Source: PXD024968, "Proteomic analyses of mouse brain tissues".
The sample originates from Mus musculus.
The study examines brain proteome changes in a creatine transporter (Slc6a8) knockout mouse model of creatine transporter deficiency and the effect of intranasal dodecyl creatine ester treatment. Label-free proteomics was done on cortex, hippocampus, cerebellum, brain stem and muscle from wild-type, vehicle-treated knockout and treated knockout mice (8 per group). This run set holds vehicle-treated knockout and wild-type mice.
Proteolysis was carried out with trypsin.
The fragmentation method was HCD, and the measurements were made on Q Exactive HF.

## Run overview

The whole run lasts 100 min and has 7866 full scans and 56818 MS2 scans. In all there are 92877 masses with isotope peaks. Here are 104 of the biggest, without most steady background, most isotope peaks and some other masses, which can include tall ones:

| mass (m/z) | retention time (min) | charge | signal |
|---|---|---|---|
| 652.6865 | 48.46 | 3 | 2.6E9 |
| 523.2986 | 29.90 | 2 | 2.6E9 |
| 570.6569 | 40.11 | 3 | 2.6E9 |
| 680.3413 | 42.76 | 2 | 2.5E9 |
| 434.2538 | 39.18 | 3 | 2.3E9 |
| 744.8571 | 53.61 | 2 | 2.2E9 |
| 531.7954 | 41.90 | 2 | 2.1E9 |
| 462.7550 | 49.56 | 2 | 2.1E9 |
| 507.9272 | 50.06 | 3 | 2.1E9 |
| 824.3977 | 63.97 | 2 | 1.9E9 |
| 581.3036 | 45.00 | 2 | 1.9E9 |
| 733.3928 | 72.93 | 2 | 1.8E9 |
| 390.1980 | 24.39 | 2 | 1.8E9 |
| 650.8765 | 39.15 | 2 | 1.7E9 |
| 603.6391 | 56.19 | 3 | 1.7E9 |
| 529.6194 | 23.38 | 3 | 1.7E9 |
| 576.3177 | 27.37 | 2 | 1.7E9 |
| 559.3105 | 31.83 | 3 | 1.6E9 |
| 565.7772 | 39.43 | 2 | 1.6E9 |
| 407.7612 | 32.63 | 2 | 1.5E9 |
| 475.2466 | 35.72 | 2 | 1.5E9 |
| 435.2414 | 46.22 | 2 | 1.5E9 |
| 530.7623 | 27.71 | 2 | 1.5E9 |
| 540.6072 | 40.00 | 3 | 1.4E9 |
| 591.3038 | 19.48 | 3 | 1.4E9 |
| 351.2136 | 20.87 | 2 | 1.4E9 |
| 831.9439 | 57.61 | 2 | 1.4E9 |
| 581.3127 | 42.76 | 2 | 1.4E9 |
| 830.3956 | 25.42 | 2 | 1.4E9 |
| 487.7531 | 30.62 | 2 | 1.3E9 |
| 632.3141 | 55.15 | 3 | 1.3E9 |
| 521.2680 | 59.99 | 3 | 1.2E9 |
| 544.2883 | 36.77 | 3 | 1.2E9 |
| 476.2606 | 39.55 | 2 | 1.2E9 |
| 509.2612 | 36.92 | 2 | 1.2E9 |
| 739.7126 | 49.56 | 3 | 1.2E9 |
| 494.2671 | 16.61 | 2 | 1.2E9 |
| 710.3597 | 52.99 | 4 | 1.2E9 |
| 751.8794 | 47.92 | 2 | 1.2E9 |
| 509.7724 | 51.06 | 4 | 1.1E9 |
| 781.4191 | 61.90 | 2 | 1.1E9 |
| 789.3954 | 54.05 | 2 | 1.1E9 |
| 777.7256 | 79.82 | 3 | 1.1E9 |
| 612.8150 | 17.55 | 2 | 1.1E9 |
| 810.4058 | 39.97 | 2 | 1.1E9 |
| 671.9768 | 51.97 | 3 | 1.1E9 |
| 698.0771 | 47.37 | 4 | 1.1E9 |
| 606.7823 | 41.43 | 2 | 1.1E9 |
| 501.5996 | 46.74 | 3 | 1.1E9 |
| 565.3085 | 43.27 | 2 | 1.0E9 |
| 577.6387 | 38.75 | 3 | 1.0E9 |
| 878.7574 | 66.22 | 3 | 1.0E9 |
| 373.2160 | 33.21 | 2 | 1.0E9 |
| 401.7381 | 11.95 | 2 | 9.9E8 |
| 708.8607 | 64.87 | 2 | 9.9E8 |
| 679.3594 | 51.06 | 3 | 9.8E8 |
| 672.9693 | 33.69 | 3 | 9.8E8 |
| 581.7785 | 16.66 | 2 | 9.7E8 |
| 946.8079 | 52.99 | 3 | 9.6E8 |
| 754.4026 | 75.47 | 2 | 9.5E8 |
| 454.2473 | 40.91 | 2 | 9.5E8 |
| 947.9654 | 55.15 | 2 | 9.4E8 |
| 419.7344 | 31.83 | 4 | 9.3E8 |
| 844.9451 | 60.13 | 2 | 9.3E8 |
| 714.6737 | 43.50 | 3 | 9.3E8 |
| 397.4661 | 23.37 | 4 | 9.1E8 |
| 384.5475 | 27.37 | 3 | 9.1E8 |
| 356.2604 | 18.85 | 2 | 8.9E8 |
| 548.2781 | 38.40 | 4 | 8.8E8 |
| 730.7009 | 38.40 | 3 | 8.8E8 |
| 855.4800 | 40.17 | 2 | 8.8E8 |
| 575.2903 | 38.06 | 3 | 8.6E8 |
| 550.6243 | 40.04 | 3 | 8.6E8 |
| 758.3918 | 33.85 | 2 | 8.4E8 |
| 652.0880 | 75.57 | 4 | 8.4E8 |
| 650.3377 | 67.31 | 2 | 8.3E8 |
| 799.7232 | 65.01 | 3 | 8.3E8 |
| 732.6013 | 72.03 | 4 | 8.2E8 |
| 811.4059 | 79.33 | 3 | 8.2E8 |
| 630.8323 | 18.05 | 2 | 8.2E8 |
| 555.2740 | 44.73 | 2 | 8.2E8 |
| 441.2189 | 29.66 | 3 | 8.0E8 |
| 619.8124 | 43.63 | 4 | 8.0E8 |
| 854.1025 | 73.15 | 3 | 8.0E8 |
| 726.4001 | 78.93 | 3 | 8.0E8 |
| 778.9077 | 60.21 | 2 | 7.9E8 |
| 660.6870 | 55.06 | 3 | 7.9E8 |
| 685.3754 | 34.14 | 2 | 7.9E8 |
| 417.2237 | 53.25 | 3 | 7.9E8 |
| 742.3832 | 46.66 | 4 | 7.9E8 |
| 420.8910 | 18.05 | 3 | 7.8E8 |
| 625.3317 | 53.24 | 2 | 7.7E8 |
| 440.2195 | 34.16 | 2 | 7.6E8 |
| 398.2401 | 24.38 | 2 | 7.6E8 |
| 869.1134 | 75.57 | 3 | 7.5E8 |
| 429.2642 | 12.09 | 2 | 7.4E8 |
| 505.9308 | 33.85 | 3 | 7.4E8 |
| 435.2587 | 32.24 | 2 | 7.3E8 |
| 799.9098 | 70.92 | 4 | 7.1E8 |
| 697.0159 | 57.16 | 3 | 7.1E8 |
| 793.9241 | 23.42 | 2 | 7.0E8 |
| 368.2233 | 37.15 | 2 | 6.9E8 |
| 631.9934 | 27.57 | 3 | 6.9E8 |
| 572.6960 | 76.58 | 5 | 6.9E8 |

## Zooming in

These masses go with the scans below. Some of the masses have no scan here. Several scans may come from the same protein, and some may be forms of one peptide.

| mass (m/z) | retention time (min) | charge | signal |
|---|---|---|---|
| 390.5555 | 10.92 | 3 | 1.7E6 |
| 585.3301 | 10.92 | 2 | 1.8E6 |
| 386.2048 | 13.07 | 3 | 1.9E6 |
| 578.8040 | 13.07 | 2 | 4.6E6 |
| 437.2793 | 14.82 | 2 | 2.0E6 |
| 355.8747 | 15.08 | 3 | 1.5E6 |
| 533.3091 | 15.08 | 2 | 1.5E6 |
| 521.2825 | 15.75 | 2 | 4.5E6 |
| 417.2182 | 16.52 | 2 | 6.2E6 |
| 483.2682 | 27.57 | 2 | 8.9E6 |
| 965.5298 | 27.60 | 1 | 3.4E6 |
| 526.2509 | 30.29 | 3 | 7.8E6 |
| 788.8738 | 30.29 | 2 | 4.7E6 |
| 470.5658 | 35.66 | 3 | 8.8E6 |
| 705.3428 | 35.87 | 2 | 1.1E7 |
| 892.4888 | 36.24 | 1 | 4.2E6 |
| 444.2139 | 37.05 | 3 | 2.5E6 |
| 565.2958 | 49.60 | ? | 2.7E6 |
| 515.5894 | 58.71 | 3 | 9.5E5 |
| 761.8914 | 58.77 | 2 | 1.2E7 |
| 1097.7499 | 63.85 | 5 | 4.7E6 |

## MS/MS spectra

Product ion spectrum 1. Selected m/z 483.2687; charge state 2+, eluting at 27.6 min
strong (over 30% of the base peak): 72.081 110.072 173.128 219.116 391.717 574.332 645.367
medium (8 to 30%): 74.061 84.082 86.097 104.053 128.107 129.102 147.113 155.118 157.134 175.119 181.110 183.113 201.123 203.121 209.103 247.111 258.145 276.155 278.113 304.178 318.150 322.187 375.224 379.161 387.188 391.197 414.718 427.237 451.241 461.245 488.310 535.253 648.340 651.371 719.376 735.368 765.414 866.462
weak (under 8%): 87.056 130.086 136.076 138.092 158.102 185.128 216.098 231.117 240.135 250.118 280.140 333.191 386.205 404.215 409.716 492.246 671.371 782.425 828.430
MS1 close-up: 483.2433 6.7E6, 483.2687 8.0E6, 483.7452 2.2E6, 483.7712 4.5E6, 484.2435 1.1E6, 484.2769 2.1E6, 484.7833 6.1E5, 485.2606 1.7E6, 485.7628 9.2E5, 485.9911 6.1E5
Peaks accounted for: 147.113 y(1) +K, 276.155 y(2) +E, 375.224 y(3) +V, 488.310 y(4) +I, 651.371 y(5) +Y, 765.414 y(6) +N, 866.462 y(7) +T, 201.123 b(2) +VT, 129.102 y(1)-H2O, 130.086 y(1)-NH3, 258.145 y(2)-H2O, 183.113 b(2)-H2O, 173.128 a(2), 379.161 internal-TNY, 391.197 internal-NYI, 492.246 internal-TNYI, 72.081 imm. V, 74.061 imm. T, 84.082 imm. K-NH3, 86.097 imm. L/I, 87.056 imm. N, 136.076 imm. Y
Ranked matches:
1. VTNYIVEK [almost certain]
Looks chimeric with: M[Oxidation]VALMQEK, 2+, precursor 483.24. Ions: 247.111 b(2), 318.150 b(3), 404.215 y(3), 535.253 y(4), 648.340 y(5), 719.376 y(6)

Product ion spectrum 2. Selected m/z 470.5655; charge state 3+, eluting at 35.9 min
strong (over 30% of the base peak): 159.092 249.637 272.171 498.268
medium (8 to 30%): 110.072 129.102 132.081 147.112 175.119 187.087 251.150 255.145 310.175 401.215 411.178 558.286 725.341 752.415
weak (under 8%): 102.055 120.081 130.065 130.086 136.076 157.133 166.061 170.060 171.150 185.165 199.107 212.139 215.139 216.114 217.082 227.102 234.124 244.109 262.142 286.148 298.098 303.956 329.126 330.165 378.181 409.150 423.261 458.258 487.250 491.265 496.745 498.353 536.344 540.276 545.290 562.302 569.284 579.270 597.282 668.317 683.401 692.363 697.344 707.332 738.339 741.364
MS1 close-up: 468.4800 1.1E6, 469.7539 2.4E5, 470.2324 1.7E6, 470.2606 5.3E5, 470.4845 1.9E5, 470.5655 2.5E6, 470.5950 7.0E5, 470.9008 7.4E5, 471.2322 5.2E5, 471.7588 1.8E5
Peaks accounted for: 175.119 y(1) +R, 272.171 y(2) +P, 401.215 y(3) +E, 498.268 y(4) +P, 249.637 y(4)(2+), 741.364 y(6) +GW, 251.150 b(2) +LH, 411.178 b(3) +C[Carbamidomethyl], 597.282 b(5) +SV, 668.317 b(6) +A, 725.341 b(7) +G, 255.145 y(2)-NH3, 579.270 b(5)-H2O, 707.332 b(7)-H2O, 569.284 a(5), 697.344 a(7), 199.107 internal-PE-CO, 216.114 internal-GW-CO, 227.102 internal-PE, 244.109 internal-GW, 298.098 internal-HC[Carbamidomethyl], 102.055 imm. E, 110.072 imm. H, 159.092 imm. W
Ranked matches:
1. LHC[Carbamidomethyl]SVAGWPEPR with an M+1 precursor [highly likely]

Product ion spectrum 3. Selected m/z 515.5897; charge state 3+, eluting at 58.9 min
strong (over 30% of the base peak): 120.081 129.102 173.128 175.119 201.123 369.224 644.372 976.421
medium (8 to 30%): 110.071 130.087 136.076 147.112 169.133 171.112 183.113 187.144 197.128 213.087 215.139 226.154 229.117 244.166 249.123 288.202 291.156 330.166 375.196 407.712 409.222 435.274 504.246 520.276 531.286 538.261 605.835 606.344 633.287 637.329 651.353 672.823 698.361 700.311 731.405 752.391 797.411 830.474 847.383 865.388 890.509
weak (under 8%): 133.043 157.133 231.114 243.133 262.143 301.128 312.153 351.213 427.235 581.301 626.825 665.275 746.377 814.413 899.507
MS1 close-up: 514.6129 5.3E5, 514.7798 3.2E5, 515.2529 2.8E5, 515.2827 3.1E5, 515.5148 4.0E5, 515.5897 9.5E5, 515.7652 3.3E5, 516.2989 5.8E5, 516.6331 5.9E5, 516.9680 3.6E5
Peaks accounted for: 175.119 y(1) +R, 369.224 y(3) +PP, 581.301 y(5) +PD, 291.156 y(5)(2+), 672.823 y(12)(2+), 201.123 b(2) +TV, 330.166 b(3) +E, 865.388 b(8), 351.213 y(3)-H2O, 183.113 b(2)-H2O, 312.153 b(3)-H2O, 847.383 b(8)-H2O, 173.128 a(2)
Ranked matches:
1. TVELDVADVPDPPR, carrying a sodium ion in place of a proton (+21.982 Da) at an undetermined site [about even]

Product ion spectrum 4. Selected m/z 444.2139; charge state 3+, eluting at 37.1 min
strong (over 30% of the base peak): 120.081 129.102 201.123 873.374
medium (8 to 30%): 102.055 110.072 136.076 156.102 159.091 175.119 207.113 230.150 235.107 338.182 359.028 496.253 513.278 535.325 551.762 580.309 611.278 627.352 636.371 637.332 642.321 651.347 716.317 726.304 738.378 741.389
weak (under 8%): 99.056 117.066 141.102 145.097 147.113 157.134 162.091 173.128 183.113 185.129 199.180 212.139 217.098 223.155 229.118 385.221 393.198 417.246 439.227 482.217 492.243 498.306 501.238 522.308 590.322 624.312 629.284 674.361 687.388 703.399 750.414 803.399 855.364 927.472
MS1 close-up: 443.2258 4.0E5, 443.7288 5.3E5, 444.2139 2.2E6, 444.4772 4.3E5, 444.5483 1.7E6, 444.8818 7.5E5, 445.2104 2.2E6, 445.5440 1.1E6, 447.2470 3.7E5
Peaks accounted for: 175.119 y(1) +R, 338.182 y(2) +Y, 439.227 y(3) +T, 496.253 y(4) +G, 611.278 y(5) +D, 726.304 y(6) +D, 873.374 y(7) +F, 501.238 y(8)(2+) +K, 551.762 y(9)(2+) +T, 229.118 b(2) +DI, 855.364 y(7)-H2O, 201.123 a(2), 212.139 internal-TK-H2O, 230.150 internal-TK, 492.243 internal-TKFD, 120.081 imm. F, 136.076 imm. Y
Ranked matches:
1. DITKFDDGTYR [almost certain]
Looks chimeric with: GSDFWVEAGHTK, 3+, precursor 445.21. Ions: 147.113 y(1), 385.221 y(3), 513.278 y(5), 642.321 y(6), 741.389 y(7), 927.472 y(8)

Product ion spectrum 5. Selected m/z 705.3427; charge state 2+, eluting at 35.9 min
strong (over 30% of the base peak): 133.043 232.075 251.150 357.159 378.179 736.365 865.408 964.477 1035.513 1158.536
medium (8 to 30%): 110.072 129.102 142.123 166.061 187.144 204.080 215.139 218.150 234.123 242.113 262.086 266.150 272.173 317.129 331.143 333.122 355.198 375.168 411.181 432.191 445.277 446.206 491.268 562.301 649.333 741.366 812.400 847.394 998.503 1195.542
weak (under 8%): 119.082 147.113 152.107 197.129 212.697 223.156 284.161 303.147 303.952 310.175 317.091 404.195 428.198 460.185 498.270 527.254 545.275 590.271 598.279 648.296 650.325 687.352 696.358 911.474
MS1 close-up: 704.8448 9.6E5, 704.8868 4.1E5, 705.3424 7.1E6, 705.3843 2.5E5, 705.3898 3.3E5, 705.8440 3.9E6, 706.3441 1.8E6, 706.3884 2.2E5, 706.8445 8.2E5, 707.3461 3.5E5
Peaks accounted for: 147.113 y(1) +K, 218.150 y(2) +A, 378.179 y(3) +C[Carbamidomethyl], 491.268 y(4) +L, 562.301 y(5) +A, 649.333 y(6) +S, 736.365 y(7) +S, 865.408 y(8) +E, 964.477 y(9) +V, 1035.513 y(10) +A, 1195.542 y(11) +C[Carbamidomethyl], 598.279 y(11)(2+), 215.139 b(2) +LT, 375.168 b(3) +C[Carbamidomethyl], 446.206 b(4) +A, 545.275 b(5) +V, 129.102 y(1)-H2O, 847.394 y(8)-H2O, 197.129 b(2)-H2O, 357.159 b(3)-H2O, 428.198 b(4)-H2O, 187.144 a(2), 204.080 internal-C[Carbamidomethyl]A-CO, 232.075 internal-C[Carbamidomethyl]A, 262.086 internal-TC[Carbamidomethyl], 331.143 internal-C[Carbamidomethyl]AV, 333.122 internal-TC[Carbamidomethyl]A, 432.191 internal-TC[Carbamidomethyl]AV, 460.185 internal-C[Carbamidomethyl]AVE, 133.043 imm. C(cam)
Ranked matches:
1. LTC[Carbamidomethyl]AVESSALC[Carbamidomethyl]AK [almost certain]
Looks chimeric with: LHC[Carbamidomethyl]SVAGWPEPR, 2+, precursor 704.84. Ions: 251.150 b(2), 272.173 y(2), 411.181 b(3), 498.270 y(4), 741.366 y(6), 812.400 y(7), 911.474 y(8), 998.503 y(9), 1158.536 y(10)

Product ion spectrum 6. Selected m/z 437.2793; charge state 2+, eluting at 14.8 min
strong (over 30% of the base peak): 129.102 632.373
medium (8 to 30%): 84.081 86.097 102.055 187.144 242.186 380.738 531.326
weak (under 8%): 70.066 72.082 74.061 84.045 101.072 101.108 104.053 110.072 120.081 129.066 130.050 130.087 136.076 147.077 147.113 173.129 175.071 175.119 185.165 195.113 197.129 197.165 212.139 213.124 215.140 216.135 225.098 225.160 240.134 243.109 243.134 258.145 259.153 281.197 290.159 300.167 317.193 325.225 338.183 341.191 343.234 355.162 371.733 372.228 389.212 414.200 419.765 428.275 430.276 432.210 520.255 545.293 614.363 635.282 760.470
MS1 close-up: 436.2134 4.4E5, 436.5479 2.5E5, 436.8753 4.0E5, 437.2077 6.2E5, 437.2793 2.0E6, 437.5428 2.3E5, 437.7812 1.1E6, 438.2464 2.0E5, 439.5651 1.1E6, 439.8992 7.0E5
Peaks accounted for: 175.119 y(1) +R, 317.193 y(3) +AA, 430.276 y(4) +L, 531.326 y(5) +T, 632.373 y(6) +T, 760.470 y(7) +K, 380.738 y(7)(2+), 242.186 b(2) +IK, 343.234 b(3) +T, 300.167 y(3)-NH3, 614.363 y(6)-H2O, 371.733 y(7)-H2O(2+), 372.228 y(7)-NH3(2+), 225.160 b(2)-NH3, 325.225 b(3)-H2O, 428.275 prec-H2O(2+), 74.061 imm. T, 84.081 imm. K-NH3, 86.097 imm. L/I, 101.108 imm. K
Ranked matches:
1. IKTTLAAR [almost certain]
Looks chimeric with: SSKELEDMNQK, 3+, precursor 436.87. Ions: 147.113 y(1), 175.071 b(2), 389.212 y(3), 432.210 b(4), 520.255 y(4), 545.293 b(5), 635.282 y(5)

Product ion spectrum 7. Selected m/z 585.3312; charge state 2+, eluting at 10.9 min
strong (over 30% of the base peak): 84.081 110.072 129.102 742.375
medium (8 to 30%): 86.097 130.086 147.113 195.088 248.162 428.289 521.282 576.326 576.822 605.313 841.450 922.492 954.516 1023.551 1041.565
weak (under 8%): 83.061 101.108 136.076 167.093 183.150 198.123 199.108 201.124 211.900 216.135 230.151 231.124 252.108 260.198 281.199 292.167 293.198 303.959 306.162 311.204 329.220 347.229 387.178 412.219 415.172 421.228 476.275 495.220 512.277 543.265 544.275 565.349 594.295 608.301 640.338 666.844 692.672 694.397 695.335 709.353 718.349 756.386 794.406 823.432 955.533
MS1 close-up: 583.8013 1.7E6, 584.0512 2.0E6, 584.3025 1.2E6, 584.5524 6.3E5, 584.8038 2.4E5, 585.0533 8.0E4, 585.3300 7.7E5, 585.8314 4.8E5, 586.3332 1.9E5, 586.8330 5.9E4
Peaks accounted for: 147.113 y(1) +K, 248.162 y(2) +T, 347.229 y(3) +V, 476.275 y(4) +E, 605.313 y(5) +E, 742.375 y(6) +H, 841.450 y(7) +V, 421.228 y(7)(2+), 954.516 y(8) +I, 1041.565 y(9) +S, 521.282 y(9)(2+), 216.135 b(2) +KS, 329.220 b(3) +I, 428.289 b(4) +V, 565.349 b(5) +H, 694.397 b(6) +E, 823.432 b(7) +E, 412.219 b(7)(2+), 922.492 b(8) +V, 1023.551 b(9) +T, 512.277 b(9)(2+), 129.102 y(1)-H2O, 130.086 y(1)-NH3, 230.151 y(2)-H2O, 198.123 b(2)-H2O, 199.108 b(2)-NH3, 311.204 b(3)-H2O, 101.108 a(1), 576.326 prec-H2O(2+), 576.822 prec-NH3(2+), 201.124 internal-SI, 495.220 internal-VHEE, 84.081 imm. K-NH3, 86.097 imm. L/I, 110.072 imm. H
Ranked matches:
1. KSIVHEEVTK [almost certain]

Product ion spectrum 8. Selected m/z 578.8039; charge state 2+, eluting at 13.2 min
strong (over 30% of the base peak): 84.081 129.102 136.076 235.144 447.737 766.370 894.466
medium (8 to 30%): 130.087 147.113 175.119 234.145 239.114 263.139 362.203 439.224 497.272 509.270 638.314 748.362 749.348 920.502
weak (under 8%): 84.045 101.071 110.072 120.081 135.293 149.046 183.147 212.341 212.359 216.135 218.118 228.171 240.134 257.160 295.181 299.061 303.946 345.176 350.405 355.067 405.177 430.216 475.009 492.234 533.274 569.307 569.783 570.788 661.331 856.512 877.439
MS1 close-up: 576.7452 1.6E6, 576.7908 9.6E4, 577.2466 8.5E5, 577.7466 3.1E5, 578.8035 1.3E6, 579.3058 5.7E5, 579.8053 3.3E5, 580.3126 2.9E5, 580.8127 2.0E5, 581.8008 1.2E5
Peaks accounted for: 147.113 y(1) +K, 234.145 y(2) +S, 362.203 y(3) +Q, 509.270 y(4) +F, 638.314 y(5) +E, 766.370 y(6) +Q, 894.466 y(7) +K, 447.737 y(7)(2+), 497.272 y(8)(2+) +V, 263.139 b(2) +YV, 129.102 y(1)-H2O, 130.087 y(1)-NH3, 216.135 y(2)-H2O, 345.176 y(3)-NH3, 748.362 y(6)-H2O, 749.348 y(6)-NH3, 877.439 y(7)-NH3, 439.224 y(7)-NH3(2+), 235.144 a(2), 228.171 internal-VK, 257.160 internal-KQ, 405.177 internal-QEF, 533.274 internal-KQEF, 84.045 imm. E-H2O, 84.081 imm. K-NH3, 101.071 imm. Q, 120.081 imm. F, 136.076 imm. Y
Ranked matches:
1. YVKQEFQSK [almost certain]

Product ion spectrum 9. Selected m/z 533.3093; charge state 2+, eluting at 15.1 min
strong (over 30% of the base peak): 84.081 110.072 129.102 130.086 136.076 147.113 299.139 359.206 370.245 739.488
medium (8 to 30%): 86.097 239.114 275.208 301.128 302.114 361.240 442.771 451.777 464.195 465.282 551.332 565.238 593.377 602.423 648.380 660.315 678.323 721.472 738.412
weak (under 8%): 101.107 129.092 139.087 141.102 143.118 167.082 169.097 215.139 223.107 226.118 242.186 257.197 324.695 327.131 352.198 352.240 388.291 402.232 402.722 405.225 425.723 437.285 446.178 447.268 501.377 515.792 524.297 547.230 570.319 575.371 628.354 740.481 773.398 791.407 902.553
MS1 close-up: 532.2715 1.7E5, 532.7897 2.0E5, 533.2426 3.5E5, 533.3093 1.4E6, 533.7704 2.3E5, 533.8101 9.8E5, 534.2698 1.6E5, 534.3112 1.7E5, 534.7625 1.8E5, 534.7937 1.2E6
Peaks accounted for: 147.113 y(1) +K, 275.208 y(2) +K, 388.291 y(3) +I, 501.377 y(4) +L, 602.423 y(5) +T, 739.488 y(6) +H, 370.245 y(6)(2+), 902.553 y(7) +Y, 451.777 y(7)(2+), 327.131 b(2) +YY, 464.195 b(3) +H, 565.238 b(4) +T, 678.323 b(5) +L, 791.407 b(6) +I, 129.102 y(1)-H2O, 130.086 y(1)-NH3, 257.197 y(2)-H2O, 721.472 y(6)-H2O, 361.240 y(6)-H2O(2+), 442.771 y(7)-H2O(2+), 446.178 b(3)-H2O, 547.230 b(4)-H2O, 660.315 b(5)-H2O, 773.398 b(6)-H2O, 299.139 a(2), 524.297 prec-H2O(2+), 215.139 internal-TL, 239.114 internal-HT, 242.186 internal-IK, 301.128 internal-YH, 352.198 internal-HTL, 465.282 internal-HTLI, 84.081 imm. K-NH3, 86.097 imm. L/I, 101.107 imm. K, 110.072 imm. H, 136.076 imm. Y
Ranked matches:
1. YYHTLIKK [almost certain]

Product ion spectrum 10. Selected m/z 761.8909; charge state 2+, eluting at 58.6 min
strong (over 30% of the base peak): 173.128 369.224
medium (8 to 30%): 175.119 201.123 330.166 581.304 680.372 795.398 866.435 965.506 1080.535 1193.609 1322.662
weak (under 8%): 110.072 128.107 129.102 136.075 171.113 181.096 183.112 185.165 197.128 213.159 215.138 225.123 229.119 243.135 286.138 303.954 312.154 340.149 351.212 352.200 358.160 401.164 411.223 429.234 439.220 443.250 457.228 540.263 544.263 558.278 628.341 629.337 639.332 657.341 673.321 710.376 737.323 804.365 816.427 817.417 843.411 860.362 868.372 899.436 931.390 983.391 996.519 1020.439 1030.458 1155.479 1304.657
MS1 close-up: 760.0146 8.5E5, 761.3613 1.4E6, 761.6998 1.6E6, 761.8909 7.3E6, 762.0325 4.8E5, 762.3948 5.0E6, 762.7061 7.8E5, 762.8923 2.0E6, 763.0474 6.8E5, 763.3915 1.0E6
Peaks accounted for: 175.119 y(1) +R, 369.224 y(3) +PP, 581.304 y(5) +PD, 680.372 y(6) +V, 795.398 y(7) +D, 866.435 y(8) +A, 965.506 y(9) +V, 1080.535 y(10) +D, 1193.609 y(11) +L, 1322.662 y(12) +E, 201.123 b(2) +TV, 330.166 b(3) +E, 443.250 b(4) +L, 558.278 b(5) +D, 657.341 b(6) +V, 843.411 b(8) +AD, 351.212 y(3)-H2O, 352.200 y(3)-NH3, 1304.657 y(12)-H2O, 183.112 b(2)-H2O, 312.154 b(3)-H2O, 540.263 b(5)-H2O, 639.332 b(6)-H2O, 710.376 b(7)-H2O, 173.128 a(2), 171.113 internal-VA, 197.128 internal-VP, 215.138 internal-EL-CO, 225.123 internal-EL-H2O, 229.119 internal-VE, 243.135 internal-EL, 286.138 internal-DVA, 340.149 internal-ELD-H2O, 358.160 internal-ELD, 401.164 internal-DVAD, 457.228 internal-VELD
Ranked matches:
1. TVELDVADVPDPPR [almost certain]

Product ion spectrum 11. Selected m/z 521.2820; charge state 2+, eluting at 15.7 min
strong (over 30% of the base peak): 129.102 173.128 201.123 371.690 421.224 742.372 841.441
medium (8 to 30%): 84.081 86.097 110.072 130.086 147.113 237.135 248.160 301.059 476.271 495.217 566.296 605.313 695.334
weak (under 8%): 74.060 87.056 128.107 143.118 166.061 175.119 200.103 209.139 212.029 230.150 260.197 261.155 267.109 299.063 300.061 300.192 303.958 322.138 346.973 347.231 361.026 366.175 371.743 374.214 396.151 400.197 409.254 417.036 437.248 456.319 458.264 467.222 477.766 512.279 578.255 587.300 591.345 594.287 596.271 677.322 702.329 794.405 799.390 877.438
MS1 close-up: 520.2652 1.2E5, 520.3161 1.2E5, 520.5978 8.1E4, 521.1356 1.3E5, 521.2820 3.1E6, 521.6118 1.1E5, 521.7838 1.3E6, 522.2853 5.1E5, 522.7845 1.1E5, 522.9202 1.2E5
Compared with scan 7, this peptide measures about 128.10 Da lighter. Recurring here: that scan's y(1), y(2), y(3), y(4), y(5), y(6), y(7) and y(7)(2+). Shifted by that mass: scan 7's b(3) to 201.123 (b(2) here), b(4) to 300.192 (b(3) here), b(5) to 437.248 (b(4) here), b(6) to 566.296 (b(5) here), b(7) to 695.334 (b(6) here).
Peaks accounted for: 147.113 y(1) +K, 248.160 y(2) +T, 347.231 y(3) +V, 476.271 y(4) +E, 605.313 y(5) +E, 742.372 y(6) +H, 371.690 y(6)(2+), 841.441 y(7) +V, 421.224 y(7)(2+), 477.766 y(8)(2+) +I, 201.123 b(2) +SI, 300.192 b(3) +V, 437.248 b(4) +H, 566.296 b(5) +E, 695.334 b(6) +E, 794.405 b(7) +V, 129.102 y(1)-H2O, 130.086 y(1)-NH3, 230.150 y(2)-H2O, 458.264 y(4)-H2O, 587.300 y(5)-H2O, 677.322 b(6)-H2O, 877.438 b(8)-H2O, 173.128 a(2), 409.254 a(4), 512.279 prec-H2O(2+), 209.139 internal-VH-CO, 237.135 internal-VH, 267.109 internal-HE, 366.175 internal-VHE, 396.151 internal-HEE, 495.217 internal-VHEE, 74.060 imm. T, 84.081 imm. K-NH3, 86.097 imm. L/I, 110.072 imm. H
Ranked matches:
1. SIVHEEVTK [almost certain]

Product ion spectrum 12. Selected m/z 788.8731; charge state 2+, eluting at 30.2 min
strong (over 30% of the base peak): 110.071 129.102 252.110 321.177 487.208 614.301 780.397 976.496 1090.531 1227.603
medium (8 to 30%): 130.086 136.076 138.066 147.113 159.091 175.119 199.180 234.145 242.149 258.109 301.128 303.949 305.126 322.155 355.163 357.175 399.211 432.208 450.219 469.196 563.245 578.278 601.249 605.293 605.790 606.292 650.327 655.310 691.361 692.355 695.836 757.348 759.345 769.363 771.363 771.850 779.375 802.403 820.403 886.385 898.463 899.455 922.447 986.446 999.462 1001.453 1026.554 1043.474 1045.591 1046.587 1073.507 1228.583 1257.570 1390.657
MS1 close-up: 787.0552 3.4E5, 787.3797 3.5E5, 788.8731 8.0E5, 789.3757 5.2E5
Peaks accounted for: 147.113 y(1) +K, 234.145 y(2) +S, 321.177 y(3) +S, 450.219 y(4) +E, 578.278 y(5) +Q, 691.361 y(6) +L, 820.403 y(7) +E, 976.496 y(9) +GV, 1090.531 y(10) +N, 1227.603 y(11) +H, 614.301 y(11)(2+), 1390.657 y(12) +Y, 695.836 y(12)(2+), 487.208 b(3) +WYH, 601.249 b(4) +N, 757.348 b(6) +GV, 886.385 b(7) +E, 999.462 b(8) +L, 129.102 y(1)-H2O, 130.086 y(1)-NH3, 432.208 y(4)-H2O, 1073.507 y(10)-NH3, 605.293 y(11)-H2O(2+), 605.790 y(11)-NH3(2+), 469.196 b(3)-H2O, 322.155 a(2), 242.149 internal-LQ, 252.110 internal-HN, 258.109 internal-QE, 301.128 internal-YH, 110.071 imm. H, 136.076 imm. Y, 159.091 imm. W, 606.292 y(11)-NH3(2+) 13C
Ranked matches:
1. WYHNGVELQESSK [almost certain]

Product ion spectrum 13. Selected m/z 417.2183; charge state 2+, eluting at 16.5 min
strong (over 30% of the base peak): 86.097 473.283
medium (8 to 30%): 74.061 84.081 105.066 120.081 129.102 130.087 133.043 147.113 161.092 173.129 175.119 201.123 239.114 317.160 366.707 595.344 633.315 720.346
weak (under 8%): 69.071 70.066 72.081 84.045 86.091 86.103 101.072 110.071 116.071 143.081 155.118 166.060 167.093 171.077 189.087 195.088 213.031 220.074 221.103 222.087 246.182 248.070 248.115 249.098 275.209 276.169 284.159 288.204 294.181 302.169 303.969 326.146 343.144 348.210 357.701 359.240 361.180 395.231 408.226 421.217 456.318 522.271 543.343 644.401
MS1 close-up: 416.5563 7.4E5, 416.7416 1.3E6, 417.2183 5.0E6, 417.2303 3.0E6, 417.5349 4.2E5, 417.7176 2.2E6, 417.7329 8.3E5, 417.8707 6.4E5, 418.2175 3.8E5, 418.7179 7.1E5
Peaks accounted for: 175.119 y(1) +R, 288.204 y(2) +I, 359.240 y(3) +A, 473.283 y(5) +GG, 633.315 y(6) +C[Carbamidomethyl], 317.160 y(6)(2+), 720.346 y(7) +S, 201.123 b(2) +IS, 343.144 b(3)-H2O, 173.129 a(2), 220.074 internal-SC[Carbamidomethyl]-CO, 248.070 internal-SC[Carbamidomethyl], 86.097 imm. L/I, 133.043 imm. C(cam)
Ranked matches:
1. ISC[Carbamidomethyl]GGAIR [almost certain]

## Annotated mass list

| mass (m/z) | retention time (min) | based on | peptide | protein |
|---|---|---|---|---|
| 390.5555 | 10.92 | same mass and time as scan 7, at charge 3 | KSIVHEEVTK | Ttn |
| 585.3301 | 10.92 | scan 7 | KSIVHEEVTK | Ttn |
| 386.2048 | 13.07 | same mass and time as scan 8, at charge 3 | YVKQEFQSK | Ttn |
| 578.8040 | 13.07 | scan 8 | YVKQEFQSK | Ttn |
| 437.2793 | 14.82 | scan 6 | IKTTLAAR | Ttn |
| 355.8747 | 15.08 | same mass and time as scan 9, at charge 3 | YYHTLIKK | Ttn |
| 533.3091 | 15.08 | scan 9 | YYHTLIKK | Ttn |
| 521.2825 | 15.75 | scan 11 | SIVHEEVTK | Ttn |
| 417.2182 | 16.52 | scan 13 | ISC[Carbamidomethyl]GGAIR | Ttn |
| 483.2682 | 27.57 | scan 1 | VTNYIVEK | Ttn |
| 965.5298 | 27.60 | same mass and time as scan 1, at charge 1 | VTNYIVEK | Ttn |
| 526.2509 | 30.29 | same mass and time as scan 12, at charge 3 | WYHNGVELQESSK | Ttn |
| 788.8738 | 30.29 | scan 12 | WYHNGVELQESSK | Ttn |
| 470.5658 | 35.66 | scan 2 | LHC[Carbamidomethyl]SVAGWPEPR with an M+1 precursor | Myom1 |
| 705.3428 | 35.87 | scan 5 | LTC[Carbamidomethyl]AVESSALC[Carbamidomethyl]AK | Ttn |
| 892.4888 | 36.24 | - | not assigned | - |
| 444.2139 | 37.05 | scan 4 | DITKFDDGTYR | Ttn |
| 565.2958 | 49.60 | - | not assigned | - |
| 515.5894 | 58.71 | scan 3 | TVELDVADVPDPPR with a sodium ion in place of a proton (+21.982 Da); the site is not settled (only a guess) | Ttn, if the peptide is right |
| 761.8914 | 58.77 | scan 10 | TVELDVADVPDPPR | Ttn |
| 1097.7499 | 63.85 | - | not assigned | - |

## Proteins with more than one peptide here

- Scans 1, 4, 5, 6, 7, 8, 9, 10, 11, 12 and 13: 11 peptides of Titin (Ttn, A2ASS6). These scans cover residues 32902-32915, 32942-32949, 33314-33321, 33332-33339, 33419-33429, 33678-33686, 34196-34208, 34344-34351, 34524-34536 and 34807-34816 of its 35213 residues. Scan 3 may belong here too.